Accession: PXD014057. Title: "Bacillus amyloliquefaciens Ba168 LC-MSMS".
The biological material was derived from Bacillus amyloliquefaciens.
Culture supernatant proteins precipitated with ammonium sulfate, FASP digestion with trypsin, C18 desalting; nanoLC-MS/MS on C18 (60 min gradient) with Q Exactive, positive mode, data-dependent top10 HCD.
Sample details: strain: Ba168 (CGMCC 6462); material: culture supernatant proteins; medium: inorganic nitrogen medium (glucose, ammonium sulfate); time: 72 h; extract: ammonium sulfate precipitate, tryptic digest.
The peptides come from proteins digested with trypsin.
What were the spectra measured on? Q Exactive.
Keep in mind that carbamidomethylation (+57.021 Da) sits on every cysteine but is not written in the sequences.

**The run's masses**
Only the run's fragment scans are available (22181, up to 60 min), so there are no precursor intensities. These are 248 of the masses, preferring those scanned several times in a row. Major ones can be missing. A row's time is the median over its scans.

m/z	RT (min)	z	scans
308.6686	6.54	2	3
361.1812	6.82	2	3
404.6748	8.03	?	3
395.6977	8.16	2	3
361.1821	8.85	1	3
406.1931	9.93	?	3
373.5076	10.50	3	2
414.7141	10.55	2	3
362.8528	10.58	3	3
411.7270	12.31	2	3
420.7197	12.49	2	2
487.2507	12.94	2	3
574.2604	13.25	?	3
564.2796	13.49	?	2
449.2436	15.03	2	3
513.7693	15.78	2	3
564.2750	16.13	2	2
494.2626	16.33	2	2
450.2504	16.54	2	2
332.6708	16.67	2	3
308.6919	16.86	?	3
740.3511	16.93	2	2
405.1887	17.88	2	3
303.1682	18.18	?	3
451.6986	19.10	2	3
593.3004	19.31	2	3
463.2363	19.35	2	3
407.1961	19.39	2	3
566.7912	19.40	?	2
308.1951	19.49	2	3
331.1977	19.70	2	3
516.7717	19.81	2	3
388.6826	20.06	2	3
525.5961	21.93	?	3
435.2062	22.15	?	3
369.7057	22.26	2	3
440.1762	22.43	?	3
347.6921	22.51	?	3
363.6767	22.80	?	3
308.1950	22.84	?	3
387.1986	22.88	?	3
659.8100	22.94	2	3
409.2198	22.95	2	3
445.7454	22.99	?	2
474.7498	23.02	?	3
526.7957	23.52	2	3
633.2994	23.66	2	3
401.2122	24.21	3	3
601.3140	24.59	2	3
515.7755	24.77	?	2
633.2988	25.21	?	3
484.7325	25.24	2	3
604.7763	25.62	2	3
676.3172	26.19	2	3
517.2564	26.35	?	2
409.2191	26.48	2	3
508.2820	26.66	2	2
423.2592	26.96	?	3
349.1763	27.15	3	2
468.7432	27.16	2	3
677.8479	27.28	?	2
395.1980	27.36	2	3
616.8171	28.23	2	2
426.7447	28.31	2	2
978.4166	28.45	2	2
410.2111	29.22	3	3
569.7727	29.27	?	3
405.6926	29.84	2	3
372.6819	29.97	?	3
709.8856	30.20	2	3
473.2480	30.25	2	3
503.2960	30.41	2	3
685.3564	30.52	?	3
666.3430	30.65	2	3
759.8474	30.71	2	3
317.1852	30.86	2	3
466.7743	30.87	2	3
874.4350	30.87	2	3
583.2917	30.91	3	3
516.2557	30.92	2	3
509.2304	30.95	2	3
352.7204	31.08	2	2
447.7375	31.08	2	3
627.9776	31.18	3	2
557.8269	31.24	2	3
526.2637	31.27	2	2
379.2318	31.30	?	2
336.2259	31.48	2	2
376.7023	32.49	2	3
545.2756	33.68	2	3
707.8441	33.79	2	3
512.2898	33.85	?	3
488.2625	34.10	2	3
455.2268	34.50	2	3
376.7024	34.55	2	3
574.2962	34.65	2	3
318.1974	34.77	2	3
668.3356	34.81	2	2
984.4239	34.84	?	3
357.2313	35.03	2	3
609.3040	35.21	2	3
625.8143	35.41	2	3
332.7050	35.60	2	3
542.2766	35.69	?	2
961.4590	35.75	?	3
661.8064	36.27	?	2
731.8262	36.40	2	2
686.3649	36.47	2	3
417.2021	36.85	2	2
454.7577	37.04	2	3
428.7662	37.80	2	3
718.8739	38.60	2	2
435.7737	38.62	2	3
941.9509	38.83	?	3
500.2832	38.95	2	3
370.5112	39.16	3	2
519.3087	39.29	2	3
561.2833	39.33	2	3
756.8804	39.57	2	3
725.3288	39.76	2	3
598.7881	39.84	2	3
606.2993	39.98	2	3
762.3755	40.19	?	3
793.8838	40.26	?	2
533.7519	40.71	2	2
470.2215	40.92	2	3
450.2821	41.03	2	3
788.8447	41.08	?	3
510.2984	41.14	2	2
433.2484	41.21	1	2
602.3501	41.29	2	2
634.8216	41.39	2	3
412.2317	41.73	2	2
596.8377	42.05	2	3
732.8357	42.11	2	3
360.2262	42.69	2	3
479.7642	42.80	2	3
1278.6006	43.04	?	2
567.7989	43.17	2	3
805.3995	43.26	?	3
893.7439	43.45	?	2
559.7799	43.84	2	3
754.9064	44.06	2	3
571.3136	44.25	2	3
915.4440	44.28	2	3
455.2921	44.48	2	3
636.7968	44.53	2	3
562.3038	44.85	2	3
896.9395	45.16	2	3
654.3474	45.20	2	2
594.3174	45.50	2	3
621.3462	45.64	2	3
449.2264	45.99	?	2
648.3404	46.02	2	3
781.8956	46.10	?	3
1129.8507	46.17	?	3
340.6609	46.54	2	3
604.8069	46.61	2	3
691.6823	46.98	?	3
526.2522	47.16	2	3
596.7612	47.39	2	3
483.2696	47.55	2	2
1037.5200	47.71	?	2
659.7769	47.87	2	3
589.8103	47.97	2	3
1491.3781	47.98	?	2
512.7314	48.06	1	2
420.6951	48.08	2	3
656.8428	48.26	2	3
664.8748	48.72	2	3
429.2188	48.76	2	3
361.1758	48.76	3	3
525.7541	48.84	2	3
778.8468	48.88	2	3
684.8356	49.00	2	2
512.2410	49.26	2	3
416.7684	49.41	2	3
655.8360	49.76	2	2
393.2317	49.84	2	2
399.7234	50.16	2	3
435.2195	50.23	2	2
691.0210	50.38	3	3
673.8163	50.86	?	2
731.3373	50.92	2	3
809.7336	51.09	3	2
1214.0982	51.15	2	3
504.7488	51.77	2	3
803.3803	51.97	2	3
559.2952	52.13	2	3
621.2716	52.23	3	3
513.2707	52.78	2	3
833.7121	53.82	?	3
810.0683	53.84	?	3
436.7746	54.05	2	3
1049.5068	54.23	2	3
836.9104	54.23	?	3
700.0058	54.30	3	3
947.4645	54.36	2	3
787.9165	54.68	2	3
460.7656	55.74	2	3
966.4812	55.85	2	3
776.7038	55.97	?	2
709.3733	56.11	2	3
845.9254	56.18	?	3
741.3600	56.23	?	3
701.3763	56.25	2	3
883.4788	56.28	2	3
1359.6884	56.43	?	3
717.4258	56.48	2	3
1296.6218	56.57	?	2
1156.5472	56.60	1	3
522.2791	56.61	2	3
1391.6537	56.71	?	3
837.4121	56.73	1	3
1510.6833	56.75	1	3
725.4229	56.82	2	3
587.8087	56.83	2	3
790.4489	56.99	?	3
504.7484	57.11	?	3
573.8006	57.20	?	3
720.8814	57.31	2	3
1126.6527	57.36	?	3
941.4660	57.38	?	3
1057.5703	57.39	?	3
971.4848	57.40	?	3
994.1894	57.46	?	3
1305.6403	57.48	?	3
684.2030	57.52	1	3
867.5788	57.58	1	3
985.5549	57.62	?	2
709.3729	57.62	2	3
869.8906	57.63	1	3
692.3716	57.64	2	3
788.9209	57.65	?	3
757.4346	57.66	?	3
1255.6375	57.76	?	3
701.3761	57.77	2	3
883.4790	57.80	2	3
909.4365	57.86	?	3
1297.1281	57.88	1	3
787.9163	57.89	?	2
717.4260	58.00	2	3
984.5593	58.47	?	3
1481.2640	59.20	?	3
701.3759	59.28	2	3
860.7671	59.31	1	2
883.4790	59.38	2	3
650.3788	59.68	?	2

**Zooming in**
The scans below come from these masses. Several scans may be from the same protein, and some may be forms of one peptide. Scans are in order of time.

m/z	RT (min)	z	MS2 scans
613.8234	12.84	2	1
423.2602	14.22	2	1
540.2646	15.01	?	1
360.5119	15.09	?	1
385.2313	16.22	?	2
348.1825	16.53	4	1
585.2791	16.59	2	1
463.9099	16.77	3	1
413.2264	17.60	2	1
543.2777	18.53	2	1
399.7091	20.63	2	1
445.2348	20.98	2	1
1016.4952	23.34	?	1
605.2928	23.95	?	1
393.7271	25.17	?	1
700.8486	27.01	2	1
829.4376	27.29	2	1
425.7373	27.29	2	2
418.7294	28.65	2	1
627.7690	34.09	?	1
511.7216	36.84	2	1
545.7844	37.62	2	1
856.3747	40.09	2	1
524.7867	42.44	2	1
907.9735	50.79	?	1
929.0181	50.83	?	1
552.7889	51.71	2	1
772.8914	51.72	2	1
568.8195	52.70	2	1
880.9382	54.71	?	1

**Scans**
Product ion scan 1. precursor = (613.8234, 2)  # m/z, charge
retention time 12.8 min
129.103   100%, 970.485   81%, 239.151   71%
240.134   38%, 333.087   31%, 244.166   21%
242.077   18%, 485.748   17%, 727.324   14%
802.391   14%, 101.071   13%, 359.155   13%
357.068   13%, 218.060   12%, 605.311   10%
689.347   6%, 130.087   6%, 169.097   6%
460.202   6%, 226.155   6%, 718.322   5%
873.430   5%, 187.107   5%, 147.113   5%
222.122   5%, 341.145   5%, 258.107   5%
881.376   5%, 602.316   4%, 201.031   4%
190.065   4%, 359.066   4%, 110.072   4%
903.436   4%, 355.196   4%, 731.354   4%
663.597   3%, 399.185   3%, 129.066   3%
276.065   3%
Peptide call: QKPAAETEQPK [99%]
Fragment matches:
129.103   100% (y1-H2O), 970.485   81% (y9), 239.151   71% (b2-H2O)
240.134   38% (b2-NH3), 333.087   31% (?), 244.166   21% (y2)
242.077   18% (?), 485.748   17% (y9(2+)), 727.324   14% (?)
802.391   14% (y7), 101.071   13% (a1), 359.155   13% (internal TEQ)
357.068   13% (?), 218.060   12% (?), 605.311   10% (parent-NH3(2+))
689.347   6% (?), 130.087   6% (y1-NH3), 169.097   6% (internal PA)
460.202   6% (?), 226.155   6% (y2-H2O), 718.322   5% (?)
873.430   5% (y8), 187.107   5% (?), 147.113   5% (y1)
222.122   5% (?), 341.145   5% (internal TEQ-H2O), 258.107   5% (internal EQ)
881.376   5% (?), 602.316   4% (y5), 201.031   4% (?)
190.065   4% (?), 359.066   4% (?), 110.072   4% (?)
903.436   4% (?), 355.196   4% (y3-NH3), 731.354   4% (y6)
663.597   3% (?), 399.185   3% (?), 129.066   3% (?)
276.065   3% (?)

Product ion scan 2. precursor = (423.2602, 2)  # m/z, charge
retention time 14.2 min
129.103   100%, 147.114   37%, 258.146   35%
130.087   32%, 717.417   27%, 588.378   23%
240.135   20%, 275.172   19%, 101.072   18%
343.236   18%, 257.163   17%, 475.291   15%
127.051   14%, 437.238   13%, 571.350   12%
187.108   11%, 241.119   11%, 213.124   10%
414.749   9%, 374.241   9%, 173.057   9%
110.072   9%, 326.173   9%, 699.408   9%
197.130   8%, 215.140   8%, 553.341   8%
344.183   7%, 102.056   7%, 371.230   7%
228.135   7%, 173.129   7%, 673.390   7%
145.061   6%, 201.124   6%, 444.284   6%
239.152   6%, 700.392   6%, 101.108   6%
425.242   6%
Peptide call: KEITVQK [99%]
Fragment matches:
129.103   100% (y1-H2O), 147.114   37% (y1), 258.146   35% (b2)
130.087   32% (y1-NH3), 717.417   27% (y6), 588.378   23% (y5)
240.135   20% (b2-H2O), 275.172   19% (y2), 101.072   18% (imm(Q))
343.236   18% (a3), 257.163   17% (y2-H2O), 475.291   15% (y4)
127.051   14% (?), 437.238   13% (?), 571.350   12% (b5)
187.108   11% (?), 241.119   11% (b2-NH3), 213.124   10% (?)
414.749   9% (parent-NH3(2+)), 374.241   9% (y3), 173.057   9% (?)
110.072   9% (?), 326.173   9% (internal EIT-H2O), 699.408   9% (b6)
197.130   8% (internal IT-H2O), 215.140   8% (internal IT), 553.341   8% (b5-H2O)
344.183   7% (internal EIT), 102.056   7% (imm(E)), 371.230   7% (b3)
228.135   7% (internal VQ), 173.129   7% (internal TV-CO), 673.390   7% (?)
145.061   6% (?), 201.124   6% (internal TV), 444.284   6% (?)
239.152   6% (?), 700.392   6% (y6-NH3), 101.108   6% (a1)
425.242   6% (?)

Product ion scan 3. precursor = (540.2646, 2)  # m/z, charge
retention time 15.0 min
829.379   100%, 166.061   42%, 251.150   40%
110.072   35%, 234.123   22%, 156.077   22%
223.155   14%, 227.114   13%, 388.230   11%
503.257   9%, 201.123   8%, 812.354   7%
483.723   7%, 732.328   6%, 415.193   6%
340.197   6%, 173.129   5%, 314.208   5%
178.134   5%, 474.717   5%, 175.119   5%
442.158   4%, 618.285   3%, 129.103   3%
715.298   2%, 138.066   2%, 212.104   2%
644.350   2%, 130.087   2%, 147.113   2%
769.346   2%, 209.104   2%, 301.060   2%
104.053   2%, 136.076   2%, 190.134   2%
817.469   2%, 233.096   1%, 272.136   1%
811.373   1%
Peptide call: IHPNDDVNR [99%]
Fragment matches:
829.379   100% (y7), 166.061   42% (?), 251.150   40% (b2)
110.072   35% (imm(H)), 234.123   22% (?), 156.077   22% (?)
223.155   14% (a2), 227.114   13% (?), 388.230   11% (y3)
503.257   9% (y4), 201.123   8% (?), 812.354   7% (y7-NH3)
483.723   7% (y8(2+)), 732.328   6% (y6), 415.193   6% (y7(2+))
340.197   6% (?), 173.129   5% (?), 314.208   5% (?)
178.134   5% (?), 474.717   5% (y8-H2O(2+)), 175.119   5% (y1)
442.158   4% (internal PNDD), 618.285   3% (y5), 129.103   3% (?)
715.298   2% (y6-NH3), 138.066   2% (?), 212.104   2% (internal PN)
644.350   2% (?), 130.087   2% (?), 147.113   2% (?)
769.346   2% (?), 209.104   2% (?), 301.060   2% (?)
104.053   2% (?), 136.076   2% (?), 190.134   2% (?)
817.469   2% (?), 233.096   1% (?), 272.136   1% (y2-NH3)
811.373   1% (y7-H2O)

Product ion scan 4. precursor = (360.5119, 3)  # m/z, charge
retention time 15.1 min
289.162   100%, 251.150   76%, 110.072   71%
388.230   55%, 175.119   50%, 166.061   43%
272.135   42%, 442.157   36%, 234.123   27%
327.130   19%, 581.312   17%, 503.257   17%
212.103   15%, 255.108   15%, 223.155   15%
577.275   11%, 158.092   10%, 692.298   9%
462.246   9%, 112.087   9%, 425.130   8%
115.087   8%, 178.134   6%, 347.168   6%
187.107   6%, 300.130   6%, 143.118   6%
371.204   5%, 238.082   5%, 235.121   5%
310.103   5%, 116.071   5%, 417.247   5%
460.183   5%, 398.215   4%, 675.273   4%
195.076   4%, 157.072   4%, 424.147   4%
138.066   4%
Same neutral mass as scan 3, at another charge and at about the same time. The peaks in common include scan 3's b2, y1, y3 and y4.
Peptide call: IHPNDDVNR [99%]
Fragment matches:
289.162   100% (y2), 251.150   76% (b2), 110.072   71% (imm(H))
388.230   55% (y3), 175.119   50% (y1), 166.061   43% (?)
272.135   42% (y2-NH3), 442.157   36% (internal PNDD), 234.123   27% (?)
327.130   19% (internal PND), 581.312   17% (?), 503.257   17% (y4)
212.103   15% (internal PN), 255.108   15% (?), 223.155   15% (a2)
577.275   11% (b5), 158.092   10% (y1-NH3), 692.298   9% (b6)
462.246   9% (b4), 112.087   9% (imm(R-NH3)), 425.130   8% (?)
115.087   8% (?), 178.134   6% (?), 347.168   6% (?)
187.107   6% (?), 300.130   6% (?), 143.118   6% (?)
371.204   5% (y3-NH3), 238.082   5% (?), 235.121   5% (internal HP)
310.103   5% (?), 116.071   5% (?), 417.247   5% (?)
460.183   5% (?), 398.215   4% (?), 675.273   4% (b6-NH3)
195.076   4% (?), 157.072   4% (?), 424.147   4% (?)
138.066   4% (?)

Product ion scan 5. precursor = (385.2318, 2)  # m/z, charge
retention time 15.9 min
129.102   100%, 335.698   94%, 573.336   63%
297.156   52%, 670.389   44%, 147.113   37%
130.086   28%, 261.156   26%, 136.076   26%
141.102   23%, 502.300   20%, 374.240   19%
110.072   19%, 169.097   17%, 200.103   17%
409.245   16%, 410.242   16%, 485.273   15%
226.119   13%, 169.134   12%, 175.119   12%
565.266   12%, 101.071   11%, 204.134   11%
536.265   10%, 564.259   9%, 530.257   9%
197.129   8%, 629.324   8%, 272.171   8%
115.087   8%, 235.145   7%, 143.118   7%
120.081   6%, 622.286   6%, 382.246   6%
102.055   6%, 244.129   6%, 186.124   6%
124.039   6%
Peptide call: VPAQINK [99%]
Fragment matches:
129.102   100% (y1-H2O), 335.698   94% (y6(2+)), 573.336   63% (y5)
297.156   52% (internal PAQ), 670.389   44% (y6), 147.113   37% (y1)
130.086   28% (y1-NH3), 261.156   26% (y2), 136.076   26% (?)
141.102   23% (internal PA-CO), 502.300   20% (y4), 374.240   19% (y3)
110.072   19% (?), 169.097   17% (internal PA), 200.103   17% (internal AQ)
409.245   16% (?), 410.242   16% (internal PAQI), 485.273   15% (y4-NH3)
226.119   13% (?), 169.134   12% (a2), 175.119   12% (?)
565.266   12% (?), 101.071   11% (imm(Q)), 204.134   11% (?)
536.265   10% (?), 564.259   9% (?), 530.257   9% (?)
197.129   8% (b2), 629.324   8% (?), 272.171   8% (?)
115.087   8% (?), 235.145   7% (?), 143.118   7% (?)
120.081   6% (?), 622.286   6% (?), 382.246   6% (?)
102.055   6% (?), 244.129   6% (y2-NH3), 186.124   6% (?)
124.039   6% (?)

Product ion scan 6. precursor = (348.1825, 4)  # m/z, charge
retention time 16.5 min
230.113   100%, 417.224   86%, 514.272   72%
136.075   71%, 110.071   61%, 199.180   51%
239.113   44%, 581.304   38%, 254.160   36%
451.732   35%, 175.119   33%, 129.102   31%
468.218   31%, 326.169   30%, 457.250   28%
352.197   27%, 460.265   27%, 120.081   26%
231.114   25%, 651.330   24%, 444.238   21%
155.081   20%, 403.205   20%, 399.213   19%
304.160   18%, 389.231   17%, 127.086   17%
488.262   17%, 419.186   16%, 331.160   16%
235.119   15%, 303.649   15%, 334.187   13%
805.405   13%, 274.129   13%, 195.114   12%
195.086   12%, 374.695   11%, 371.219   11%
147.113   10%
Peptide call: RPYAPGPHGPGQR [99%]
Fragment matches:
230.113   100% (?), 417.224   86% (b3), 514.272   72% (y5)
136.075   71% (imm(Y)), 110.071   61% (imm(H)), 199.180   51% (?)
239.113   44% (?), 581.304   38% (?), 254.160   36% (b2)
451.732   35% (y9(2+)), 175.119   33% (y1), 129.102   31% (?)
468.218   31% (?), 326.169   30% (y6(2+)), 457.250   28% (y4)
352.197   27% (?), 460.265   27% (a4), 120.081   26% (?)
231.114   25% (?), 651.330   24% (y6), 444.238   21% (?)
155.081   20% (internal PG), 403.205   20% (y8(2+)), 399.213   19% (b3-H2O)
304.160   18% (?), 389.231   17% (a3), 127.086   17% (internal PG-CO)
488.262   17% (b4), 419.186   16% (?), 331.160   16% (?)
235.119   15% (internal PH), 303.649   15% (?), 334.187   13% (?)
805.405   13% (y8), 274.129   13% (?), 195.114   12% (?)
195.086   12% (internal HG), 374.695   11% (y7(2+)), 371.219   11% (?)
147.113   10% (?)

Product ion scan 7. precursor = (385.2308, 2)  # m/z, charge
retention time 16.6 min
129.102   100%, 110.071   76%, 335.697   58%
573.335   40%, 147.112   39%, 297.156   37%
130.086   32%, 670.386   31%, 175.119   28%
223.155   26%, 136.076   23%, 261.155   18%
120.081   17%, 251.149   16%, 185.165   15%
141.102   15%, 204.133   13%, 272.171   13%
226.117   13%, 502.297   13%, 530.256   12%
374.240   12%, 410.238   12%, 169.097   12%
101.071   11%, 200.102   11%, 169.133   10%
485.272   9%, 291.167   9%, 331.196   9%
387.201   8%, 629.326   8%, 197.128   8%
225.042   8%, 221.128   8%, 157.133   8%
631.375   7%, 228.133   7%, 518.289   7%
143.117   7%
The same precursor as scan 5. Shared peaks include scan 5's b2, y1, y2, y3, y4, y5, y6 and y6(2+).
Peptide call: VPAQINK [99%]
Fragment matches:
129.102   100% (y1-H2O), 110.071   76% (?), 335.697   58% (y6(2+))
573.335   40% (y5), 147.112   39% (y1), 297.156   37% (internal PAQ)
130.086   32% (y1-NH3), 670.386   31% (y6), 175.119   28% (?)
223.155   26% (?), 136.076   23% (?), 261.155   18% (y2)
120.081   17% (?), 251.149   16% (?), 185.165   15% (?)
141.102   15% (?), 204.133   13% (?), 272.171   13% (?)
226.117   13% (?), 502.297   13% (y4), 530.256   12% (?)
374.240   12% (y3), 410.238   12% (internal PAQI), 169.097   12% (?)
101.071   11% (imm(Q)), 200.102   11% (?), 169.133   10% (a2)
485.272   9% (y4-NH3), 291.167   9% (?), 331.196   9% (?)
387.201   8% (?), 629.326   8% (?), 197.128   8% (b2)
225.042   8% (?), 221.128   8% (?), 157.133   8% (?)
631.375   7% (?), 228.133   7% (?), 518.289   7% (?)
143.117   7% (?)

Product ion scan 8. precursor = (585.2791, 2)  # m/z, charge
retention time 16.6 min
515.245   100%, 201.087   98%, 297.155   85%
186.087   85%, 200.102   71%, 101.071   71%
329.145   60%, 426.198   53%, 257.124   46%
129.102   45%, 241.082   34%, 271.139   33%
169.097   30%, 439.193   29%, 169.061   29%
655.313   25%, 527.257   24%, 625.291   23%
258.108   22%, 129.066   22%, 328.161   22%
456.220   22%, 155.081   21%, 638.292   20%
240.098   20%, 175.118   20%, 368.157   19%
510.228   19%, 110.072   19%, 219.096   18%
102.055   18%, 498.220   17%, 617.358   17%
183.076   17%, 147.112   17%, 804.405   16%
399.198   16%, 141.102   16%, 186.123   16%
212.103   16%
Peptide call: GQAQAAQPAQEA [99%]
Fragment matches:
515.245   100% (y5), 201.087   98% (y2-H2O), 297.155   85% (internal AQP)
186.087   85% (b2), 200.102   71% (internal QA), 101.071   71% (imm(Q))
329.145   60% (y3-H2O), 426.198   53% (internal PAQE), 257.124   46% (b3)
129.102   45% (?), 241.082   34% (?), 271.139   33% (internal AQA)
169.097   30% (internal PA), 439.193   29% (b5-NH3), 169.061   29% (b2-NH3)
655.313   25% (b7), 527.257   24% (b6), 625.291   23% (y6-H2O)
258.108   22% (internal QE), 129.066   22% (?), 328.161   22% (internal QAQ)
456.220   22% (b5), 155.081   21% (?), 638.292   20% (b7-NH3)
240.098   20% (b3-NH3), 175.118   20% (?), 368.157   19% (b4-NH3)
510.228   19% (b6-NH3), 110.072   19% (?), 219.096   18% (y2)
102.055   18% (imm(E)), 498.220   17% (y5-NH3), 617.358   17% (?)
183.076   17% (?), 147.112   17% (?), 804.405   16% (?)
399.198   16% (internal QAQA), 141.102   16% (internal PA-CO), 186.123   16% (?)
212.103   16% (?)

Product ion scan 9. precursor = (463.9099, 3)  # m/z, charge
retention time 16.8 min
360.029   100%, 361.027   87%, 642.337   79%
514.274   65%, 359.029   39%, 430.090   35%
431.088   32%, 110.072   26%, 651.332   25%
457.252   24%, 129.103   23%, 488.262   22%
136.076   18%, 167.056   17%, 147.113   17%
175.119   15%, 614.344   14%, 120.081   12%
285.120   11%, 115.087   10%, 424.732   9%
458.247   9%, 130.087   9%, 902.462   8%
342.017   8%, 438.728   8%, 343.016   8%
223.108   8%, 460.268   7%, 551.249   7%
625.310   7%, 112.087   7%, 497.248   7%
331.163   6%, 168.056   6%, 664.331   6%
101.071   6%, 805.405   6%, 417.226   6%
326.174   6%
The same neutral mass as scan 6, in a different charge state and at about the same time. The peaks in common include that scan's b3, b4, y1, y4, y5, y6 and y8.
Peptide call: RPYAPGPHGPGQR [99%]
Fragment matches:
360.029   100% (?), 361.027   87% (?), 642.337   79% (b6)
514.274   65% (y5), 359.029   39% (?), 430.090   35% (?)
431.088   32% (?), 110.072   26% (imm(H)), 651.332   25% (y6)
457.252   24% (y4), 129.103   23% (?), 488.262   22% (b4)
136.076   18% (imm(Y)), 167.056   17% (?), 147.113   17% (?)
175.119   15% (y1), 614.344   14% (a6), 120.081   12% (?)
285.120   11% (?), 115.087   10% (?), 424.732   9% (?)
458.247   9% (?), 130.087   9% (?), 902.462   8% (y9)
342.017   8% (?), 438.728   8% (b8(2+)), 343.016   8% (?)
223.108   8% (?), 460.268   7% (a4), 551.249   7% (?)
625.310   7% (b6-NH3), 112.087   7% (imm(R-NH3)), 497.248   7% (y5-NH3)
331.163   6% (?), 168.056   6% (?), 664.331   6% (?)
101.071   6% (imm(Q)), 805.405   6% (y8), 417.226   6% (b3)
326.174   6% (?)

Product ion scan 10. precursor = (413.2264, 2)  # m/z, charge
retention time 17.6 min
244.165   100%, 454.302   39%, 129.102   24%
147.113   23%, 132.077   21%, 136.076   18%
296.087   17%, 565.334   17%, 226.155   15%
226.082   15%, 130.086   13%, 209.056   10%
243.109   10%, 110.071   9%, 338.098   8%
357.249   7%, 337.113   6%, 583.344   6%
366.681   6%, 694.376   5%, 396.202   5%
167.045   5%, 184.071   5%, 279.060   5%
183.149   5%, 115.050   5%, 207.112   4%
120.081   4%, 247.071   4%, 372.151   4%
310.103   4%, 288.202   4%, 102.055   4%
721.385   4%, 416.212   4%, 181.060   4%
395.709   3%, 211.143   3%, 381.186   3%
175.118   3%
Peptide call: NQEPLPK [99%]
Fragment matches:
244.165   100% (y2), 454.302   39% (y4), 129.102   24% (y1-H2O)
147.113   23% (y1), 132.077   21% (?), 136.076   18% (?)
296.087   17% (?), 565.334   17% (y5-H2O), 226.155   15% (y2-H2O)
226.082   15% (b2-NH3), 130.086   13% (y1-NH3), 209.056   10% (?)
243.109   10% (b2), 110.071   9% (?), 338.098   8% (?)
357.249   7% (y3), 337.113   6% (?), 583.344   6% (y5)
366.681   6% (?), 694.376   5% (y6-NH3), 396.202   5% (?)
167.045   5% (?), 184.071   5% (?), 279.060   5% (?)
183.149   5% (internal PL-CO), 115.050   5% (?), 207.112   4% (?)
120.081   4% (?), 247.071   4% (?), 372.151   4% (b3)
310.103   4% (?), 288.202   4% (?), 102.055   4% (imm(E))
721.385   4% (?), 416.212   4% (?), 181.060   4% (?)
395.709   3% (?), 211.143   3% (internal PL), 381.186   3% (?)
175.118   3% (?)

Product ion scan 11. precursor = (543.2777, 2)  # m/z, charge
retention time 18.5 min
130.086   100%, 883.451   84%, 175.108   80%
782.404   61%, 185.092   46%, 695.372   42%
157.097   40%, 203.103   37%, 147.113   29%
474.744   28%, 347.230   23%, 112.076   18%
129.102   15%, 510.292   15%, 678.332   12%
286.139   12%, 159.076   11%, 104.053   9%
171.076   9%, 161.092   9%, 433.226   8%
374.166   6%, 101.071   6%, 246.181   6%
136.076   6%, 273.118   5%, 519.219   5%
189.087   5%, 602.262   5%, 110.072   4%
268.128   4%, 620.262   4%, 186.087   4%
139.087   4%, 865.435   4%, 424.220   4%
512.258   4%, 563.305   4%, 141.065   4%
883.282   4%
Peptide call: TTTSGQYTVK [99%]
Fragment matches:
130.086   100% (y1-NH3), 883.451   84% (y8), 175.108   80% (a2)
782.404   61% (y7), 185.092   46% (b2-H2O), 695.372   42% (y6)
157.097   40% (?), 203.103   37% (b2), 147.113   29% (y1)
474.744   28% (?), 347.230   23% (y3), 112.076   18% (?)
129.102   15% (y1-H2O), 510.292   15% (y4), 678.332   12% (?)
286.139   12% (b3-H2O), 159.076   11% (?), 104.053   9% (?)
171.076   9% (internal TS-H2O), 161.092   9% (internal TS-CO), 433.226   8% (y8-H2O(2+))
374.166   6% (internal TSGQ), 101.071   6% (imm(Q)), 246.181   6% (y2)
136.076   6% (imm(Y)), 273.118   5% (internal SGQ), 519.219   5% (?)
189.087   5% (internal TS), 602.262   5% (?), 110.072   4% (?)
268.128   4% (?), 620.262   4% (?), 186.087   4% (internal GQ)
139.087   4% (?), 865.435   4% (y8-H2O), 424.220   4% (?)
512.258   4% (?), 563.305   4% (?), 141.065   4% (?)
883.282   4% (?)

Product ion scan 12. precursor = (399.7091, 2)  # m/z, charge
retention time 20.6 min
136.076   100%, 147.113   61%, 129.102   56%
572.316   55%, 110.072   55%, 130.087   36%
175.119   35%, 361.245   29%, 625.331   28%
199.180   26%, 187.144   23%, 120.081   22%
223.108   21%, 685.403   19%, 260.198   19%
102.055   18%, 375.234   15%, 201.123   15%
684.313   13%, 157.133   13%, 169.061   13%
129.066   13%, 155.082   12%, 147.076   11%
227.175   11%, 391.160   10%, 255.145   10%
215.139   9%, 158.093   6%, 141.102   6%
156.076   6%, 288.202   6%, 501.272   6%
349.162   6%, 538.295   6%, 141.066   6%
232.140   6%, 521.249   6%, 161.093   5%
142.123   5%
Peptide call: not identified

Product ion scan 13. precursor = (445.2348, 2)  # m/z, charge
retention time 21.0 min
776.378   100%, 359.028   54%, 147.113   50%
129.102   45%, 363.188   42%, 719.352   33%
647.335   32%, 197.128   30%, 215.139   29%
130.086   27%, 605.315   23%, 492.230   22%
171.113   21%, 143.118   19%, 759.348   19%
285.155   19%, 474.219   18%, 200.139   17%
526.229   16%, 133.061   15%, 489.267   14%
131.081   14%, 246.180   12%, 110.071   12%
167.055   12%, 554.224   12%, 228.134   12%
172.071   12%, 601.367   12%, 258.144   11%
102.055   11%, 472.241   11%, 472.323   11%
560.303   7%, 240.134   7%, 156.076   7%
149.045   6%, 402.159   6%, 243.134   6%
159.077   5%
Peptide call: LGNLESEK [99%]
Fragment matches:
776.378   100% (y7), 359.028   54% (?), 147.113   50% (y1)
129.102   45% (y1-H2O), 363.188   42% (y3), 719.352   33% (y6)
647.335   32% (?), 197.128   30% (?), 215.139   29% (internal LE-CO)
130.086   27% (y1-NH3), 605.315   23% (y5), 492.230   22% (y4)
171.113   21% (b2), 143.118   19% (a2), 759.348   19% (y7-NH3)
285.155   19% (b3), 474.219   18% (y4-H2O), 200.139   17% (internal NL-CO)
526.229   16% (?), 133.061   15% (?), 489.267   14% (?)
131.081   14% (?), 246.180   12% (?), 110.071   12% (?)
167.055   12% (?), 554.224   12% (?), 228.134   12% (internal NL)
172.071   12% (internal GN), 601.367   12% (?), 258.144   11% (y2-H2O)
102.055   11% (imm(E)), 472.241   11% (?), 472.323   11% (?)
560.303   7% (?), 240.134   7% (?), 156.076   7% (?)
149.045   6% (?), 402.159   6% (?), 243.134   6% (internal LE)
159.077   5% (?)

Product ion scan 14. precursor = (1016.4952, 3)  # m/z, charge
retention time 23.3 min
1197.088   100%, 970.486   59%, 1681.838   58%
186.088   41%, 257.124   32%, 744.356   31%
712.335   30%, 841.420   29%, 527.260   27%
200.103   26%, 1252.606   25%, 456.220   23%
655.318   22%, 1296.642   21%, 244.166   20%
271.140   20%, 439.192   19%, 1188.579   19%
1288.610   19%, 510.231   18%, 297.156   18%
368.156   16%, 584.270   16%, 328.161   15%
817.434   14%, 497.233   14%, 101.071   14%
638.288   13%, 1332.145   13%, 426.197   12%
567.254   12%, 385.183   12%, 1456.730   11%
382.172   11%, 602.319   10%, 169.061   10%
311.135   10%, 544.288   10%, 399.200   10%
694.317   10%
Compared with scan 1, the neutral mass is about 1820.83 Da heavier. The peaks in common include that scan's y2, y5 and y9.
Peptide call: GQAQAAQPAQEASQPQTEQKPAAETEQPK [90%]
Fragment matches:
1197.088   100% (y22(2+)), 970.486   59% (y9), 1681.838   58% (y15)
186.088   41% (b2), 257.124   32% (b3), 744.356   31% (?)
712.335   30% (?), 841.420   29% (y15(2+)), 527.260   27% (b6)
200.103   26% (internal QA), 1252.606   25% (y23-NH3(2+)), 456.220   23% (b5)
655.318   22% (b7), 1296.642   21% (y24(2+)), 244.166   20% (y2)
271.140   20% (internal AQA), 439.192   19% (b5-NH3), 1188.579   19% (y22-NH3(2+))
1288.610   19% (?), 510.231   18% (b6-NH3), 297.156   18% (internal AQP)
368.156   16% (b4-NH3), 584.270   16% (internal PQTEQ), 328.161   15% (internal QAQ)
817.434   14% (?), 497.233   14% (internal PAQEA), 101.071   14% (imm(Q))
638.288   13% (b7-NH3), 1332.145   13% (y25(2+)), 426.197   12% (internal PAQE)
567.254   12% (?), 385.183   12% (b4), 1456.730   11% (y13)
382.172   11% (?), 602.319   10% (y5), 169.061   10% (b2-NH3)
311.135   10% (?), 544.288   10% (?), 399.200   10% (internal QAQA)
694.317   10% (?)

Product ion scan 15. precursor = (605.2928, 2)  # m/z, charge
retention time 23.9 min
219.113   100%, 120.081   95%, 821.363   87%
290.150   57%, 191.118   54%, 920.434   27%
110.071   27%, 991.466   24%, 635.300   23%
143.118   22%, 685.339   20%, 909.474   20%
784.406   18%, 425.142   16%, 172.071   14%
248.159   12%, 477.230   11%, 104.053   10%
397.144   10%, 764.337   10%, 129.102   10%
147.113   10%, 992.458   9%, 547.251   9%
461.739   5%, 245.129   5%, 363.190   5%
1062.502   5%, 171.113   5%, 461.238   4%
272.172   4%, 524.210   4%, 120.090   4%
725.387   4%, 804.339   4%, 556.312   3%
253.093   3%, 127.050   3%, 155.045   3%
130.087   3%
Peptide call: FAAVGEGTNDTK [99%]
Fragment matches:
219.113   100% (b2), 120.081   95% (imm(F)), 821.363   87% (y8)
290.150   57% (b3), 191.118   54% (a2), 920.434   27% (y9)
110.071   27% (?), 991.466   24% (y10), 635.300   23% (y6)
143.118   22% (internal AV-CO), 685.339   20% (?), 909.474   20% (?)
784.406   18% (?), 425.142   16% (?), 172.071   14% (?)
248.159   12% (y2), 477.230   11% (y4), 104.053   10% (?)
397.144   10% (?), 764.337   10% (y7), 129.102   10% (y1-H2O)
147.113   10% (y1), 992.458   9% (?), 547.251   9% (?)
461.739   5% (?), 245.129   5% (?), 363.190   5% (y3)
1062.502   5% (y11), 171.113   5% (internal AV), 461.238   4% (?)
272.172   4% (?), 524.210   4% (?), 120.090   4% (?)
725.387   4% (?), 804.339   4% (y8-NH3), 556.312   3% (?)
253.093   3% (?), 127.050   3% (?), 155.045   3% (?)
130.087   3% (y1-NH3)
Likely also present: DGDHVEFHRP, charge 2, m/z 604.78; its peaks: y2 272.172, b4 425.142, b5 524.210, y5 685.339, y6 784.406

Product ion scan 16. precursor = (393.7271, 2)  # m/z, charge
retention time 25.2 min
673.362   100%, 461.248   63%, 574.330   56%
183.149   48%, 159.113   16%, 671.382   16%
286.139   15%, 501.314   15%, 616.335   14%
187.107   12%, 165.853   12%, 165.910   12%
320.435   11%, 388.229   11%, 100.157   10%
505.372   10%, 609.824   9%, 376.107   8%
Peptide call: IGDIVNR [99%]
Fragment matches:
673.362   100% (y6), 461.248   63% (?), 574.330   56% (?)
183.149   48% (?), 159.113   16% (?), 671.382   16% (?)
286.139   15% (b3), 501.314   15% (y4), 616.335   14% (y5)
187.107   12% (?), 165.853   12% (?), 165.910   12% (?)
320.435   11% (?), 388.229   11% (y3), 100.157   10% (?)
505.372   10% (?), 609.824   9% (?), 376.107   8% (?)

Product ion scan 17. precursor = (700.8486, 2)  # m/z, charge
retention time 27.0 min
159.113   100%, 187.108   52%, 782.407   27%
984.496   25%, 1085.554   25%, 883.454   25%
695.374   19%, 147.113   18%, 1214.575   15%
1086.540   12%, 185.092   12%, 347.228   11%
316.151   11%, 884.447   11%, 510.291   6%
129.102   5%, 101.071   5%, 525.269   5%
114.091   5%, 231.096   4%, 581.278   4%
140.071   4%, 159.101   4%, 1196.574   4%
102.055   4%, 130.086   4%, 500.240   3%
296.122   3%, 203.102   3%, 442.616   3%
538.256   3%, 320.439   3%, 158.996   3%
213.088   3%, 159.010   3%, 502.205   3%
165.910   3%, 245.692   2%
Against scan 11, this peptide measures about 315.14 Da heavier. Shared peaks include that scan's y1, y3, y4, y6, y7 and y8.
Peptide call: SVETTTSGQYTVK [99%]
Fragment matches:
159.113   100% (a2), 187.108   52% (b2), 782.407   27% (y7)
984.496   25% (y9), 1085.554   25% (y10), 883.454   25% (y8)
695.374   19% (y6), 147.113   18% (y1), 1214.575   15% (y11)
1086.540   12% (?), 185.092   12% (internal TT-H2O), 347.228   11% (y3)
316.151   11% (b3), 884.447   11% (?), 510.291   6% (y4)
129.102   5% (y1-H2O), 101.071   5% (imm(Q)), 525.269   5% (?)
114.091   5% (?), 231.096   4% (internal ET), 581.278   4% (?)
140.071   4% (?), 159.101   4% (?), 1196.574   4% (y11-H2O)
102.055   4% (imm(E)), 130.086   4% (y1-NH3), 500.240   3% (b5-H2O)
296.122   3% (?), 203.102   3% (internal TT), 442.616   3% (?)
538.256   3% (?), 320.439   3% (?), 158.996   3% (?)
213.088   3% (internal ET-H2O), 159.010   3% (?), 502.205   3% (?)
165.910   3% (?), 245.692   2% (?)

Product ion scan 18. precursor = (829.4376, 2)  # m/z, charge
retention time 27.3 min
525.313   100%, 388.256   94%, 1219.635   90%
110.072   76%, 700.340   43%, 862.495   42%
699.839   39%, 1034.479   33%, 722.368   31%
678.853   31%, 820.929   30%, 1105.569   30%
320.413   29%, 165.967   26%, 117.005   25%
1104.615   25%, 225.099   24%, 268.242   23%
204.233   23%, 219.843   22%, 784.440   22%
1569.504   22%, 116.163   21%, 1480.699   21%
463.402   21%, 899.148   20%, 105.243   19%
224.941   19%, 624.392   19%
Peptide call: LTSHDEITHVHGALK [99%]
Fragment matches:
525.313   100% (y5), 388.256   94% (y4), 1219.635   90% (y11)
110.072   76% (imm(H)), 700.340   43% (b13(2+)+i), 862.495   42% (y8)
699.839   39% (b13(2+)), 1034.479   33% (b9), 722.368   31% (y13(2+))
678.853   31% (y12(2+)), 820.929   30% (parent-NH3(2+)), 1105.569   30% (?)
320.413   29% (?), 165.967   26% (?), 117.005   25% (?)
1104.615   25% (y10), 225.099   24% (internal SH), 268.242   23% (?)
204.233   23% (?), 219.843   22% (?), 784.440   22% (?)
1569.504   22% (?), 116.163   21% (?), 1480.699   21% (?)
463.402   21% (?), 899.148   20% (?), 105.243   19% (?)
224.941   19% (?), 624.392   19% (y6)

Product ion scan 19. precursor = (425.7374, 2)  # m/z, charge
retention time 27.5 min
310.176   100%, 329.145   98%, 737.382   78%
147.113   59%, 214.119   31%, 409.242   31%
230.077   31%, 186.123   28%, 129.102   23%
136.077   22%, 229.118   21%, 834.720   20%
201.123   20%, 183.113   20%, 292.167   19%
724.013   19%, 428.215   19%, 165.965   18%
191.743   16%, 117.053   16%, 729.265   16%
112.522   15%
Peptide call: LDNVVYK [98%]
Fragment matches:
310.176   100% (y2), 329.145   98% (internal DNV), 737.382   78% (y6)
147.113   59% (y1), 214.119   31% (internal NV), 409.242   31% (y3)
230.077   31% (internal DN), 186.123   28% (internal NV-CO), 129.102   23% (y1-H2O)
136.077   22% (imm(Y)), 229.118   21% (b2), 834.720   20% (?)
201.123   20% (a2), 183.113   20% (?), 292.167   19% (y2-H2O)
724.013   19% (?), 428.215   19% (internal DNVV), 165.965   18% (?)
191.743   16% (?), 117.053   16% (?), 729.265   16% (?)
112.522   15% (?)

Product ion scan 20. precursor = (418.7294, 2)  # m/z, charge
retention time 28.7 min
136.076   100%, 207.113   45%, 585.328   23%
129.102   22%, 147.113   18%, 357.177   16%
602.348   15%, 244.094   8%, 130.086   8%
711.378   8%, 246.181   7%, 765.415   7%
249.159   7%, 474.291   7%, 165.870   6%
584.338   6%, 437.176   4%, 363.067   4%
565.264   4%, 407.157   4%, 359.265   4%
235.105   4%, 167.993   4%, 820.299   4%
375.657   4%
Peptide call: AYQDIVK [99%]
Fragment matches:
136.076   100% (imm(Y)), 207.113   45% (a2), 585.328   23% (y5-NH3)
129.102   22% (y1-H2O), 147.113   18% (y1), 357.177   16% (internal QDI)
602.348   15% (y5), 244.094   8% (internal QD), 130.086   8% (y1-NH3)
711.378   8% (?), 246.181   7% (y2), 765.415   7% (y6)
249.159   7% (?), 474.291   7% (y4), 165.870   6% (?)
584.338   6% (y5-H2O), 437.176   4% (?), 363.067   4% (?)
565.264   4% (?), 407.157   4% (internal YQD), 359.265   4% (y3)
235.105   4% (b2), 167.993   4% (?), 820.299   4% (?)
375.657   4% (?)

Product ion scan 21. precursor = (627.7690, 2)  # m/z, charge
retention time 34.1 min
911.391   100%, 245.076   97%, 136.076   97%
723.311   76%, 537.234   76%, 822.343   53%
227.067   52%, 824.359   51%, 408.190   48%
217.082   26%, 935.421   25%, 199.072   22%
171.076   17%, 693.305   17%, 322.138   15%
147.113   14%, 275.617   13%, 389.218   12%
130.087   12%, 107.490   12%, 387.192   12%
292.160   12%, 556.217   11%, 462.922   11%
Peptide call: EDVSTWECTK [99%]
Fragment matches:
911.391   100% (y7), 245.076   97% (b2), 136.076   97% (?)
723.311   76% (y5), 537.234   76% (y4), 822.343   53% (?)
227.067   52% (b2-H2O), 824.359   51% (y6), 408.190   48% (y3)
217.082   26% (a2), 935.421   25% (?), 199.072   22% (?)
171.076   17% (?), 693.305   17% (?), 322.138   15% (?)
147.113   14% (y1), 275.617   13% (?), 389.218   12% (?)
130.087   12% (y1-NH3), 107.490   12% (?), 387.192   12% (?)
292.160   12% (?), 556.217   11% (?), 462.922   11% (?)

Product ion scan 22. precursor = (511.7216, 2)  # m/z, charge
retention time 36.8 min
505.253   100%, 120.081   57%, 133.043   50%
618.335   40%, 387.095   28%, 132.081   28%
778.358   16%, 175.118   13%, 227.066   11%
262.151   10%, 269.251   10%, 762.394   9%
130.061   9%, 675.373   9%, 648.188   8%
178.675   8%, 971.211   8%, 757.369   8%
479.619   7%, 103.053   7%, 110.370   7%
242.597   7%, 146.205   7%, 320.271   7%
Peptide call: EDCIGWSR [99%]
Fragment matches:
505.253   100% (y4), 120.081   57% (?), 133.043   50% (imm(C(cam)))
618.335   40% (y5), 387.095   28% (b3-H2O), 132.081   28% (?)
778.358   16% (y6), 175.118   13% (y1), 227.066   11% (b2-H2O)
262.151   10% (y2), 269.251   10% (?), 762.394   9% (?)
130.061   9% (?), 675.373   9% (?), 648.188   8% (?)
178.675   8% (?), 971.211   8% (?), 757.369   8% (?)
479.619   7% (?), 103.053   7% (?), 110.370   7% (?)
242.597   7% (?), 146.205   7% (?), 320.271   7% (?)

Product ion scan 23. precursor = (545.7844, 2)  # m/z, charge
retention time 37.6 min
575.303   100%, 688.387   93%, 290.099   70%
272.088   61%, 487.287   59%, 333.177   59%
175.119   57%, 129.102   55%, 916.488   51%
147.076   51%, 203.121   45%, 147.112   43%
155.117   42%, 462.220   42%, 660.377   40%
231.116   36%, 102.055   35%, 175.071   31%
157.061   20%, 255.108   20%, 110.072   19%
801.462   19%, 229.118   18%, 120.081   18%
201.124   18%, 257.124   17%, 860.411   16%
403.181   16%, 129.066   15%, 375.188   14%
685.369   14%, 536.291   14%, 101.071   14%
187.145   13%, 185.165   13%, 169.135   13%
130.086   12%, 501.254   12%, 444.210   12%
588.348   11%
Peptide call: SSDLIIEGEK [99%]
Fragment matches:
575.303   100% (y5), 688.387   93% (y6), 290.099   70% (b3)
272.088   61% (b3-H2O), 487.287   59% (?), 333.177   59% (y3)
175.119   57% (?), 129.102   55% (y1-H2O), 916.488   51% (y8)
147.076   51% (a2), 203.121   45% (?), 147.112   43% (y1)
155.117   42% (?), 462.220   42% (y4), 660.377   40% (?)
231.116   36% (?), 102.055   35% (imm(E)), 175.071   31% (b2)
157.061   20% (b2-H2O), 255.108   20% (?), 110.072   19% (?)
801.462   19% (y7), 229.118   18% (internal DL), 120.081   18% (?)
201.124   18% (internal DL-CO), 257.124   17% (?), 860.411   16% (?)
403.181   16% (b4), 129.066   15% (?), 375.188   14% (a4)
685.369   14% (?), 536.291   14% (?), 101.071   14% (?)
187.145   13% (?), 185.165   13% (?), 169.135   13% (?)
130.086   12% (y1-NH3), 501.254   12% (?), 444.210   12% (y4-H2O)
588.348   11% (?)

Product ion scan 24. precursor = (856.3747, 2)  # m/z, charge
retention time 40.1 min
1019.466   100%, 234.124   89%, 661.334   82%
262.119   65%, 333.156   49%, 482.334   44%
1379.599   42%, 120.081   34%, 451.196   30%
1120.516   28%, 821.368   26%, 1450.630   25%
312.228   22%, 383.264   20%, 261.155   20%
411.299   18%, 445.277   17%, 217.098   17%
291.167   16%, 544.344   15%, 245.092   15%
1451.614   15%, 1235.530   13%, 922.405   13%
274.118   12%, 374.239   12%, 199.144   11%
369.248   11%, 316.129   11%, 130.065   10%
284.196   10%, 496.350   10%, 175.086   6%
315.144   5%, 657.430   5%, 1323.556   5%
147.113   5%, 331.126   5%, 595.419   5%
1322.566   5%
Peptide call: NFAGSDTPTCPLCGSK [99%]
Fragment matches:
1019.466   100% (y9), 234.124   89% (a2), 661.334   82% (y6)
262.119   65% (b2), 333.156   49% (b3), 482.334   44% (?)
1379.599   42% (y13), 120.081   34% (imm(F)), 451.196   30% (y4)
1120.516   28% (y10), 821.368   26% (y7), 1450.630   25% (y14)
312.228   22% (?), 383.264   20% (?), 261.155   20% (?)
411.299   18% (?), 445.277   17% (?), 217.098   17% (?)
291.167   16% (y3), 544.344   15% (?), 245.092   15% (b2-NH3)
1451.614   15% (?), 1235.530   13% (y11), 922.405   13% (y8)
274.118   12% (?), 374.239   12% (?), 199.144   11% (?)
369.248   11% (?), 316.129   11% (b3-NH3), 130.065   10% (?)
284.196   10% (?), 496.350   10% (?), 175.086   6% (?)
315.144   5% (b3-H2O), 657.430   5% (?), 1323.556   5% (?)
147.113   5% (y1), 331.126   5% (internal AGSD), 595.419   5% (?)
1322.566   5% (y12)

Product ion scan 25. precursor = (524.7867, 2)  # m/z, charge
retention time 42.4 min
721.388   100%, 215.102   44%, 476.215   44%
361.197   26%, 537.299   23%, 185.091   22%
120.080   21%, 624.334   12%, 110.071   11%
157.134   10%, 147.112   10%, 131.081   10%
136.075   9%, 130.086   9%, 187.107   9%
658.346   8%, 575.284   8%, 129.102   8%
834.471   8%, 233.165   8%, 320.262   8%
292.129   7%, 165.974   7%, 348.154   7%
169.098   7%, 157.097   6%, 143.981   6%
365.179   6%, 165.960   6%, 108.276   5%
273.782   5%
Peptide call: VDIPSYQVK [99%]
Fragment matches:
721.388   100% (y6), 215.102   44% (b2), 476.215   44% (internal PSYQ)
361.197   26% (y6(2+)), 537.299   23% (y4), 185.091   22% (internal PS)
120.080   21% (?), 624.334   12% (y5), 110.071   11% (?)
157.134   10% (?), 147.112   10% (y1), 131.081   10% (?)
136.075   9% (imm(Y)), 130.086   9% (y1-NH3), 187.107   9% (a2)
658.346   8% (?), 575.284   8% (internal PSYQV), 129.102   8% (y1-H2O)
834.471   8% (y7), 233.165   8% (?), 320.262   8% (?)
292.129   7% (internal YQ), 165.974   7% (?), 348.154   7% (internal PSY)
169.098   7% (?), 157.097   6% (internal PS-CO), 143.981   6% (?)
365.179   6% (?), 165.960   6% (?), 108.276   5% (?)
273.782   5% (?)

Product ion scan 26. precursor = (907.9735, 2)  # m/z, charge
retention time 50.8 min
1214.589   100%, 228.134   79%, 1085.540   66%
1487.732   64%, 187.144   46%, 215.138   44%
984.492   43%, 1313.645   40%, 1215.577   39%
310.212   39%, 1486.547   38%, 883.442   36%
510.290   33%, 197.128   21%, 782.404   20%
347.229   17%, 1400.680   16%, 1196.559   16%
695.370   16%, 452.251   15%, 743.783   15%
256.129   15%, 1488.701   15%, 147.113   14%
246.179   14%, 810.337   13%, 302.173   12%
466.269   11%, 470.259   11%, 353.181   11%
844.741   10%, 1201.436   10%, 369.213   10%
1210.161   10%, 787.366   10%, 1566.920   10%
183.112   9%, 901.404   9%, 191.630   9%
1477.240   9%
Compared with scan 17, this peptide measures about 414.25 Da heavier. The peaks in common include scan 17's y3, y4, y6, y7, y8, y9, y10 and y11.
Peptide call: LTISSVETTTSGQYTVK [99%]
Fragment matches:
1214.589   100% (y11), 228.134   79% (?), 1085.540   66% (y10)
1487.732   64% (y14), 187.144   46% (a2), 215.138   44% (b2)
984.492   43% (y9), 1313.645   40% (y12), 1215.577   39% (?)
310.212   39% (b3-H2O), 1486.547   38% (?), 883.442   36% (y8)
510.290   33% (y4), 197.128   21% (b2-H2O), 782.404   20% (y7)
347.229   17% (y3), 1400.680   16% (y13), 1196.559   16% (y11-H2O)
695.370   16% (y6), 452.251   15% (?), 743.783   15% (?)
256.129   15% (?), 1488.701   15% (?), 147.113   14% (y1)
246.179   14% (y2), 810.337   13% (?), 302.173   12% (?)
466.269   11% (?), 470.259   11% (?), 353.181   11% (?)
844.741   10% (?), 1201.436   10% (?), 369.213   10% (?)
1210.161   10% (?), 787.366   10% (?), 1566.920   10% (?)
183.112   9% (?), 901.404   9% (?), 191.630   9% (?)
1477.240   9% (?)

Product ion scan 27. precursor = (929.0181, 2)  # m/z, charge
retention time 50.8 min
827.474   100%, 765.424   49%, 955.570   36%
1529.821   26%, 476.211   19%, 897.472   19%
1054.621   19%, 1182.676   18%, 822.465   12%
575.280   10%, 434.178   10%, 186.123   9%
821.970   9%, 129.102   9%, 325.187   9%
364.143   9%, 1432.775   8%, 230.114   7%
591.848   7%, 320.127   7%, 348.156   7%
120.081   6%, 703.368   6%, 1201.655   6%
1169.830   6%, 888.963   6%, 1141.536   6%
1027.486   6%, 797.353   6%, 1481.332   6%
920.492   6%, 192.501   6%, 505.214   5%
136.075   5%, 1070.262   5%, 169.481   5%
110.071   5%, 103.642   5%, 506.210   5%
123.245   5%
Compared with scan 25, the neutral mass is about 808.46 Da heavier. Shifted by that mass, divided by the ion's charge: scan 25's y1 to 955.570 (y9 here), y5 to 1432.775 (y13 here), y6 to 1529.821 (y14 here), y6(2+) to 765.424 (y14(2+) here).
Peptide call: VDIPSYQVKPGQTIGVR [90%]
Fragment matches:
827.474   100% (y8), 765.424   49% (y14(2+)), 955.570   36% (y9)
1529.821   26% (y14), 476.211   19% (internal PSYQ), 897.472   19% (?)
1054.621   19% (y10), 1182.676   18% (y11), 822.465   12% (y15(2+)+i)
575.280   10% (internal PSYQV), 434.178   10% (?), 186.123   9% (?)
821.970   9% (y15(2+)), 129.102   9% (?), 325.187   9% (?)
364.143   9% (?), 1432.775   8% (y13), 230.114   7% (internal QT)
591.848   7% (y11(2+)), 320.127   7% (?), 348.156   7% (internal PSY)
120.081   6% (?), 703.368   6% (?), 1201.655   6% (?)
1169.830   6% (?), 888.963   6% (?), 1141.536   6% (?)
1027.486   6% (?), 797.353   6% (?), 1481.332   6% (?)
920.492   6% (parent-NH3(2+)), 192.501   6% (?), 505.214   5% (?)
136.075   5% (imm(Y)), 1070.262   5% (?), 169.481   5% (?)
110.071   5% (?), 103.642   5% (?), 506.210   5% (?)
123.245   5% (?)

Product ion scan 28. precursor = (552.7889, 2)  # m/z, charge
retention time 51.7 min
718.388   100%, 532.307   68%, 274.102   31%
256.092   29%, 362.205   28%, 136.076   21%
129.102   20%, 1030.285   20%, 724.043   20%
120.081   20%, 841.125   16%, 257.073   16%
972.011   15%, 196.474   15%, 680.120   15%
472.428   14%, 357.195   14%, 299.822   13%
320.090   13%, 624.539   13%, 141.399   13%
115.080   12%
Peptide call: GDTLWGISQK [90%]
Fragment matches:
718.388   100% (y6), 532.307   68% (y5), 274.102   31% (b3)
256.092   29% (b3-H2O), 362.205   28% (y3), 136.076   21% (?)
129.102   20% (y1-H2O), 1030.285   20% (?), 724.043   20% (?)
120.081   20% (?), 841.125   16% (?), 257.073   16% (?)
972.011   15% (?), 196.474   15% (?), 680.120   15% (?)
472.428   14% (?), 357.195   14% (?), 299.822   13% (?)
320.090   13% (?), 624.539   13% (?), 141.399   13% (?)
115.080   12% (?)

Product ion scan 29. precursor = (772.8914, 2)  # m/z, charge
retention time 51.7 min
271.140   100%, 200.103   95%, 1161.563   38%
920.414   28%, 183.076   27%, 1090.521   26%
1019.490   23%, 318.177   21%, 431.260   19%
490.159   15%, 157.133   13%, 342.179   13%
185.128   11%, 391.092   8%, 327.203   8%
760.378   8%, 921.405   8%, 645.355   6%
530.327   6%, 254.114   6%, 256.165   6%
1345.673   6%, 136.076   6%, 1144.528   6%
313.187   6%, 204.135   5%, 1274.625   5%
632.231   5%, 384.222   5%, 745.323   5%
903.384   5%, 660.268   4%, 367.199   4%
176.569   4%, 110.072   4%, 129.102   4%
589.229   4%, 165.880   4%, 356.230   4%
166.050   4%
Peptide call: AQAIAAVCDDVLNGK [99%]
Fragment matches:
271.140   100% (b3), 200.103   95% (b2), 1161.563   38% (y11)
920.414   28% (y8), 183.076   27% (b2-NH3), 1090.521   26% (y10)
1019.490   23% (y9), 318.177   21% (y3), 431.260   19% (y4)
490.159   15% (internal VCDD), 157.133   13% (internal AI-CO), 342.179   13% (?)
185.128   11% (internal AI), 391.092   8% (internal CDD), 327.203   8% (internal VLN)
760.378   8% (y7), 921.405   8% (?), 645.355   6% (y6)
530.327   6% (y5), 254.114   6% (b3-NH3), 256.165   6% (internal AIA)
1345.673   6% (y13), 136.076   6% (?), 1144.528   6% (y11-NH3)
313.187   6% (internal QAI), 204.135   5% (y2), 1274.625   5% (y12)
632.231   5% (?), 384.222   5% (b4), 745.323   5% (?)
903.384   5% (y8-NH3), 660.268   4% (?), 367.199   4% (b4-NH3)
176.569   4% (?), 110.072   4% (?), 129.102   4% (y1-H2O)
589.229   4% (?), 165.880   4% (?), 356.230   4% (a4)
166.050   4% (?)

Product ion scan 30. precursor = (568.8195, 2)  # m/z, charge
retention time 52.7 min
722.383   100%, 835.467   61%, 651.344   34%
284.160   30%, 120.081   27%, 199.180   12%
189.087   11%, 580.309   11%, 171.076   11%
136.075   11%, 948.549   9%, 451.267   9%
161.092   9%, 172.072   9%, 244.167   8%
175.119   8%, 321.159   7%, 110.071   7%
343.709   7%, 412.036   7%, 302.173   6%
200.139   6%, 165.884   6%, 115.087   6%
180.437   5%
Peptide call: TSLIAAEIYR [99%]
Fragment matches:
722.383   100% (y6), 835.467   61% (y7), 651.344   34% (y5)
284.160   30% (b3-H2O), 120.081   27% (?), 199.180   12% (?)
189.087   11% (b2), 580.309   11% (y4), 171.076   11% (b2-H2O)
136.075   11% (imm(Y)), 948.549   9% (y8), 451.267   9% (y3)
161.092   9% (a2), 172.072   9% (?), 244.167   8% (?)
175.119   8% (y1), 321.159   7% (y2-NH3), 110.071   7% (?)
343.709   7% (?), 412.036   7% (?), 302.173   6% (b3)
200.139   6% (?), 165.884   6% (?), 115.087   6% (?)
180.437   5% (?)

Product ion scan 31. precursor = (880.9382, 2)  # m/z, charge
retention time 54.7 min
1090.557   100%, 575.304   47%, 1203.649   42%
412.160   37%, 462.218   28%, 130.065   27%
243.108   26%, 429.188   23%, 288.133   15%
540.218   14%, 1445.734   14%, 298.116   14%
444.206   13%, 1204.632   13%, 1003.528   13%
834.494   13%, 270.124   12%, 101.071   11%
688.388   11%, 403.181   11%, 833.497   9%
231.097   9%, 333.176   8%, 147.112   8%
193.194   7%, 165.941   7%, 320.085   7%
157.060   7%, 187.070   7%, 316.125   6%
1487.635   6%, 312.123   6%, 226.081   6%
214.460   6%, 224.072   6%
Relative to scan 23, this peptide measures about 670.31 Da heavier. Recurring here: scan 23's y1, y3, y4, y5 and y6.
Peptide call: EWNQLSSDLIIEGEK [99%]
Fragment matches:
1090.557   100% (y10), 575.304   47% (y5), 1203.649   42% (y11)
412.160   37% (b3-H2O), 462.218   28% (y4), 130.065   27% (?)
243.108   26% (internal NQ), 429.188   23% (internal WNQ), 288.133   15% (a2)
540.218   14% (b4-H2O), 1445.734   14% (y13), 298.116   14% (b2-H2O)
444.206   13% (y4-H2O), 1204.632   13% (?), 1003.528   13% (y9)
834.494   13% (?), 270.124   12% (?), 101.071   11% (imm(Q))
688.388   11% (y6), 403.181   11% (internal LSSD), 833.497   9% (?)
231.097   9% (?), 333.176   8% (y3), 147.112   8% (y1)
193.194   7% (?), 165.941   7% (?), 320.085   7% (?)
157.060   7% (?), 187.070   7% (internal EG), 316.125   6% (b2)
1487.635   6% (?), 312.123   6% (?), 226.081   6% (?)
214.460   6% (?), 224.072   6% (?)

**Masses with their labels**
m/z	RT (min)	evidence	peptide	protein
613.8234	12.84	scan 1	QKPAAETEQPK	LysM peptidoglycan-binding domain-containing protein (A0AAP3YAN5)
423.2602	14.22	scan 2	KEITVQK	LysM peptidoglycan-binding domain-containing protein (A0AAP3YAN5)
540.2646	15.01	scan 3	IHPNDDVNR	fumC
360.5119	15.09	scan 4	IHPNDDVNR	fumC
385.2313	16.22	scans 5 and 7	VPAQINK	Stress protein (A0AAP7N5E3)
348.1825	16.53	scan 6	RPYAPGPHGPGQR	rpsD
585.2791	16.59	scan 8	GQAQAAQPAQEA	LysM peptidoglycan-binding domain-containing protein (A0AAP3YAN5)
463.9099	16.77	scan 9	RPYAPGPHGPGQR	rpsD
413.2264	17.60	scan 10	NQEPLPK	Cold-shock protein (A0A9Q3LK06)
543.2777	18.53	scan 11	TTTSGQYTVK	LysM peptidoglycan-binding domain-containing protein (A0AAP3YAN5)
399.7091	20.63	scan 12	not assigned	-
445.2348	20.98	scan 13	LGNLESEK	fumC
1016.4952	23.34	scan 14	GQAQAAQPAQEASQPQTEQKPAAETEQPK	LysM peptidoglycan-binding domain-containing protein (A0AAP3YAN5)
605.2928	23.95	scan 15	FAAVGEGTNDTK	Stress protein (A0AAP7N5E3)
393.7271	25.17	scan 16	IGDIVNR	Stress protein (A0AAP7N5E3)
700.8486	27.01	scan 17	SVETTTSGQYTVK	LysM peptidoglycan-binding domain-containing protein (A0AAP3YAN5)
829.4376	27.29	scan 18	LTSHDEITHVHGALK	fumC
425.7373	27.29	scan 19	LDNVVYK	rpsD
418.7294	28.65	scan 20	AYQDIVK	fumC
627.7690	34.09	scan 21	EDVSTWECTK	Cold-shock protein (A0A9Q3LK06)
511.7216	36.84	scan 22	EDCIGWSR	Cold-shock protein (A0A9Q3LK06)
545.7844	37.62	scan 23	SSDLIIEGEK	LysM peptidoglycan-binding domain-containing protein (A0AAP3YAN5)
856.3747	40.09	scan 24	NFAGSDTPTCPLCGSK	Cold-shock protein (A0A9Q3LK06)
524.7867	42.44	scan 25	VDIPSYQVK	rpsD
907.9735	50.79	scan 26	LTISSVETTTSGQYTVK	LysM peptidoglycan-binding domain-containing protein (A0AAP3YAN5)
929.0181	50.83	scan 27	VDIPSYQVKPGQTIGVR	rpsD
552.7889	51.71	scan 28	GDTLWGISQK	LysM peptidoglycan-binding domain-containing protein (A0AAP3YAN5)
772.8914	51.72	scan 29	AQAIAAVCDDVLNGK	fumC
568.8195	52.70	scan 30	TSLIAAEIYR	Stress protein (A0AAP7N5E3)
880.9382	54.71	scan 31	EWNQLSSDLIIEGEK	LysM peptidoglycan-binding domain-containing protein (A0AAP3YAN5)

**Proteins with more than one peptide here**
- Scans 1, 2, 8, 11, 14, 17, 23, 26, 28 and 31: 10 peptides of LysM peptidoglycan-binding domain-containing protein (PV946_00235, A0AAP3YAN5). These scans cover residues 26-42, 52-83 and 123-151 of its 289 residues.
- Scans 3, 4, 13, 18, 20 and 29: 5 peptides of Fumarate hydratase class II (fumC, A0AAP7N9L3). These scans cover residues 61-83, 126-134, 175-181 and 266-280 of its 462 residues.
- Scans 5, 7, 15, 16 and 30: 4 peptides of Stress protein (BKP66_16660, A0AAP7N5E3). These scans cover residues 107-113, 162-171 and 178-196 of its 198 residues.
- Scans 6, 9, 19, 25 and 27: 4 peptides of Small ribosomal subunit protein uS4 (rpsD, A0A0D7XV55). These scans cover residues 29-41, 94-100 and 126-142 of its 200 residues.
- Scans 10, 21, 22 and 24: 4 peptides of Cold-shock protein (PV946_18830, A0A9Q3LK06). These scans cover residues 8-32 and 34-49 of its 69 residues.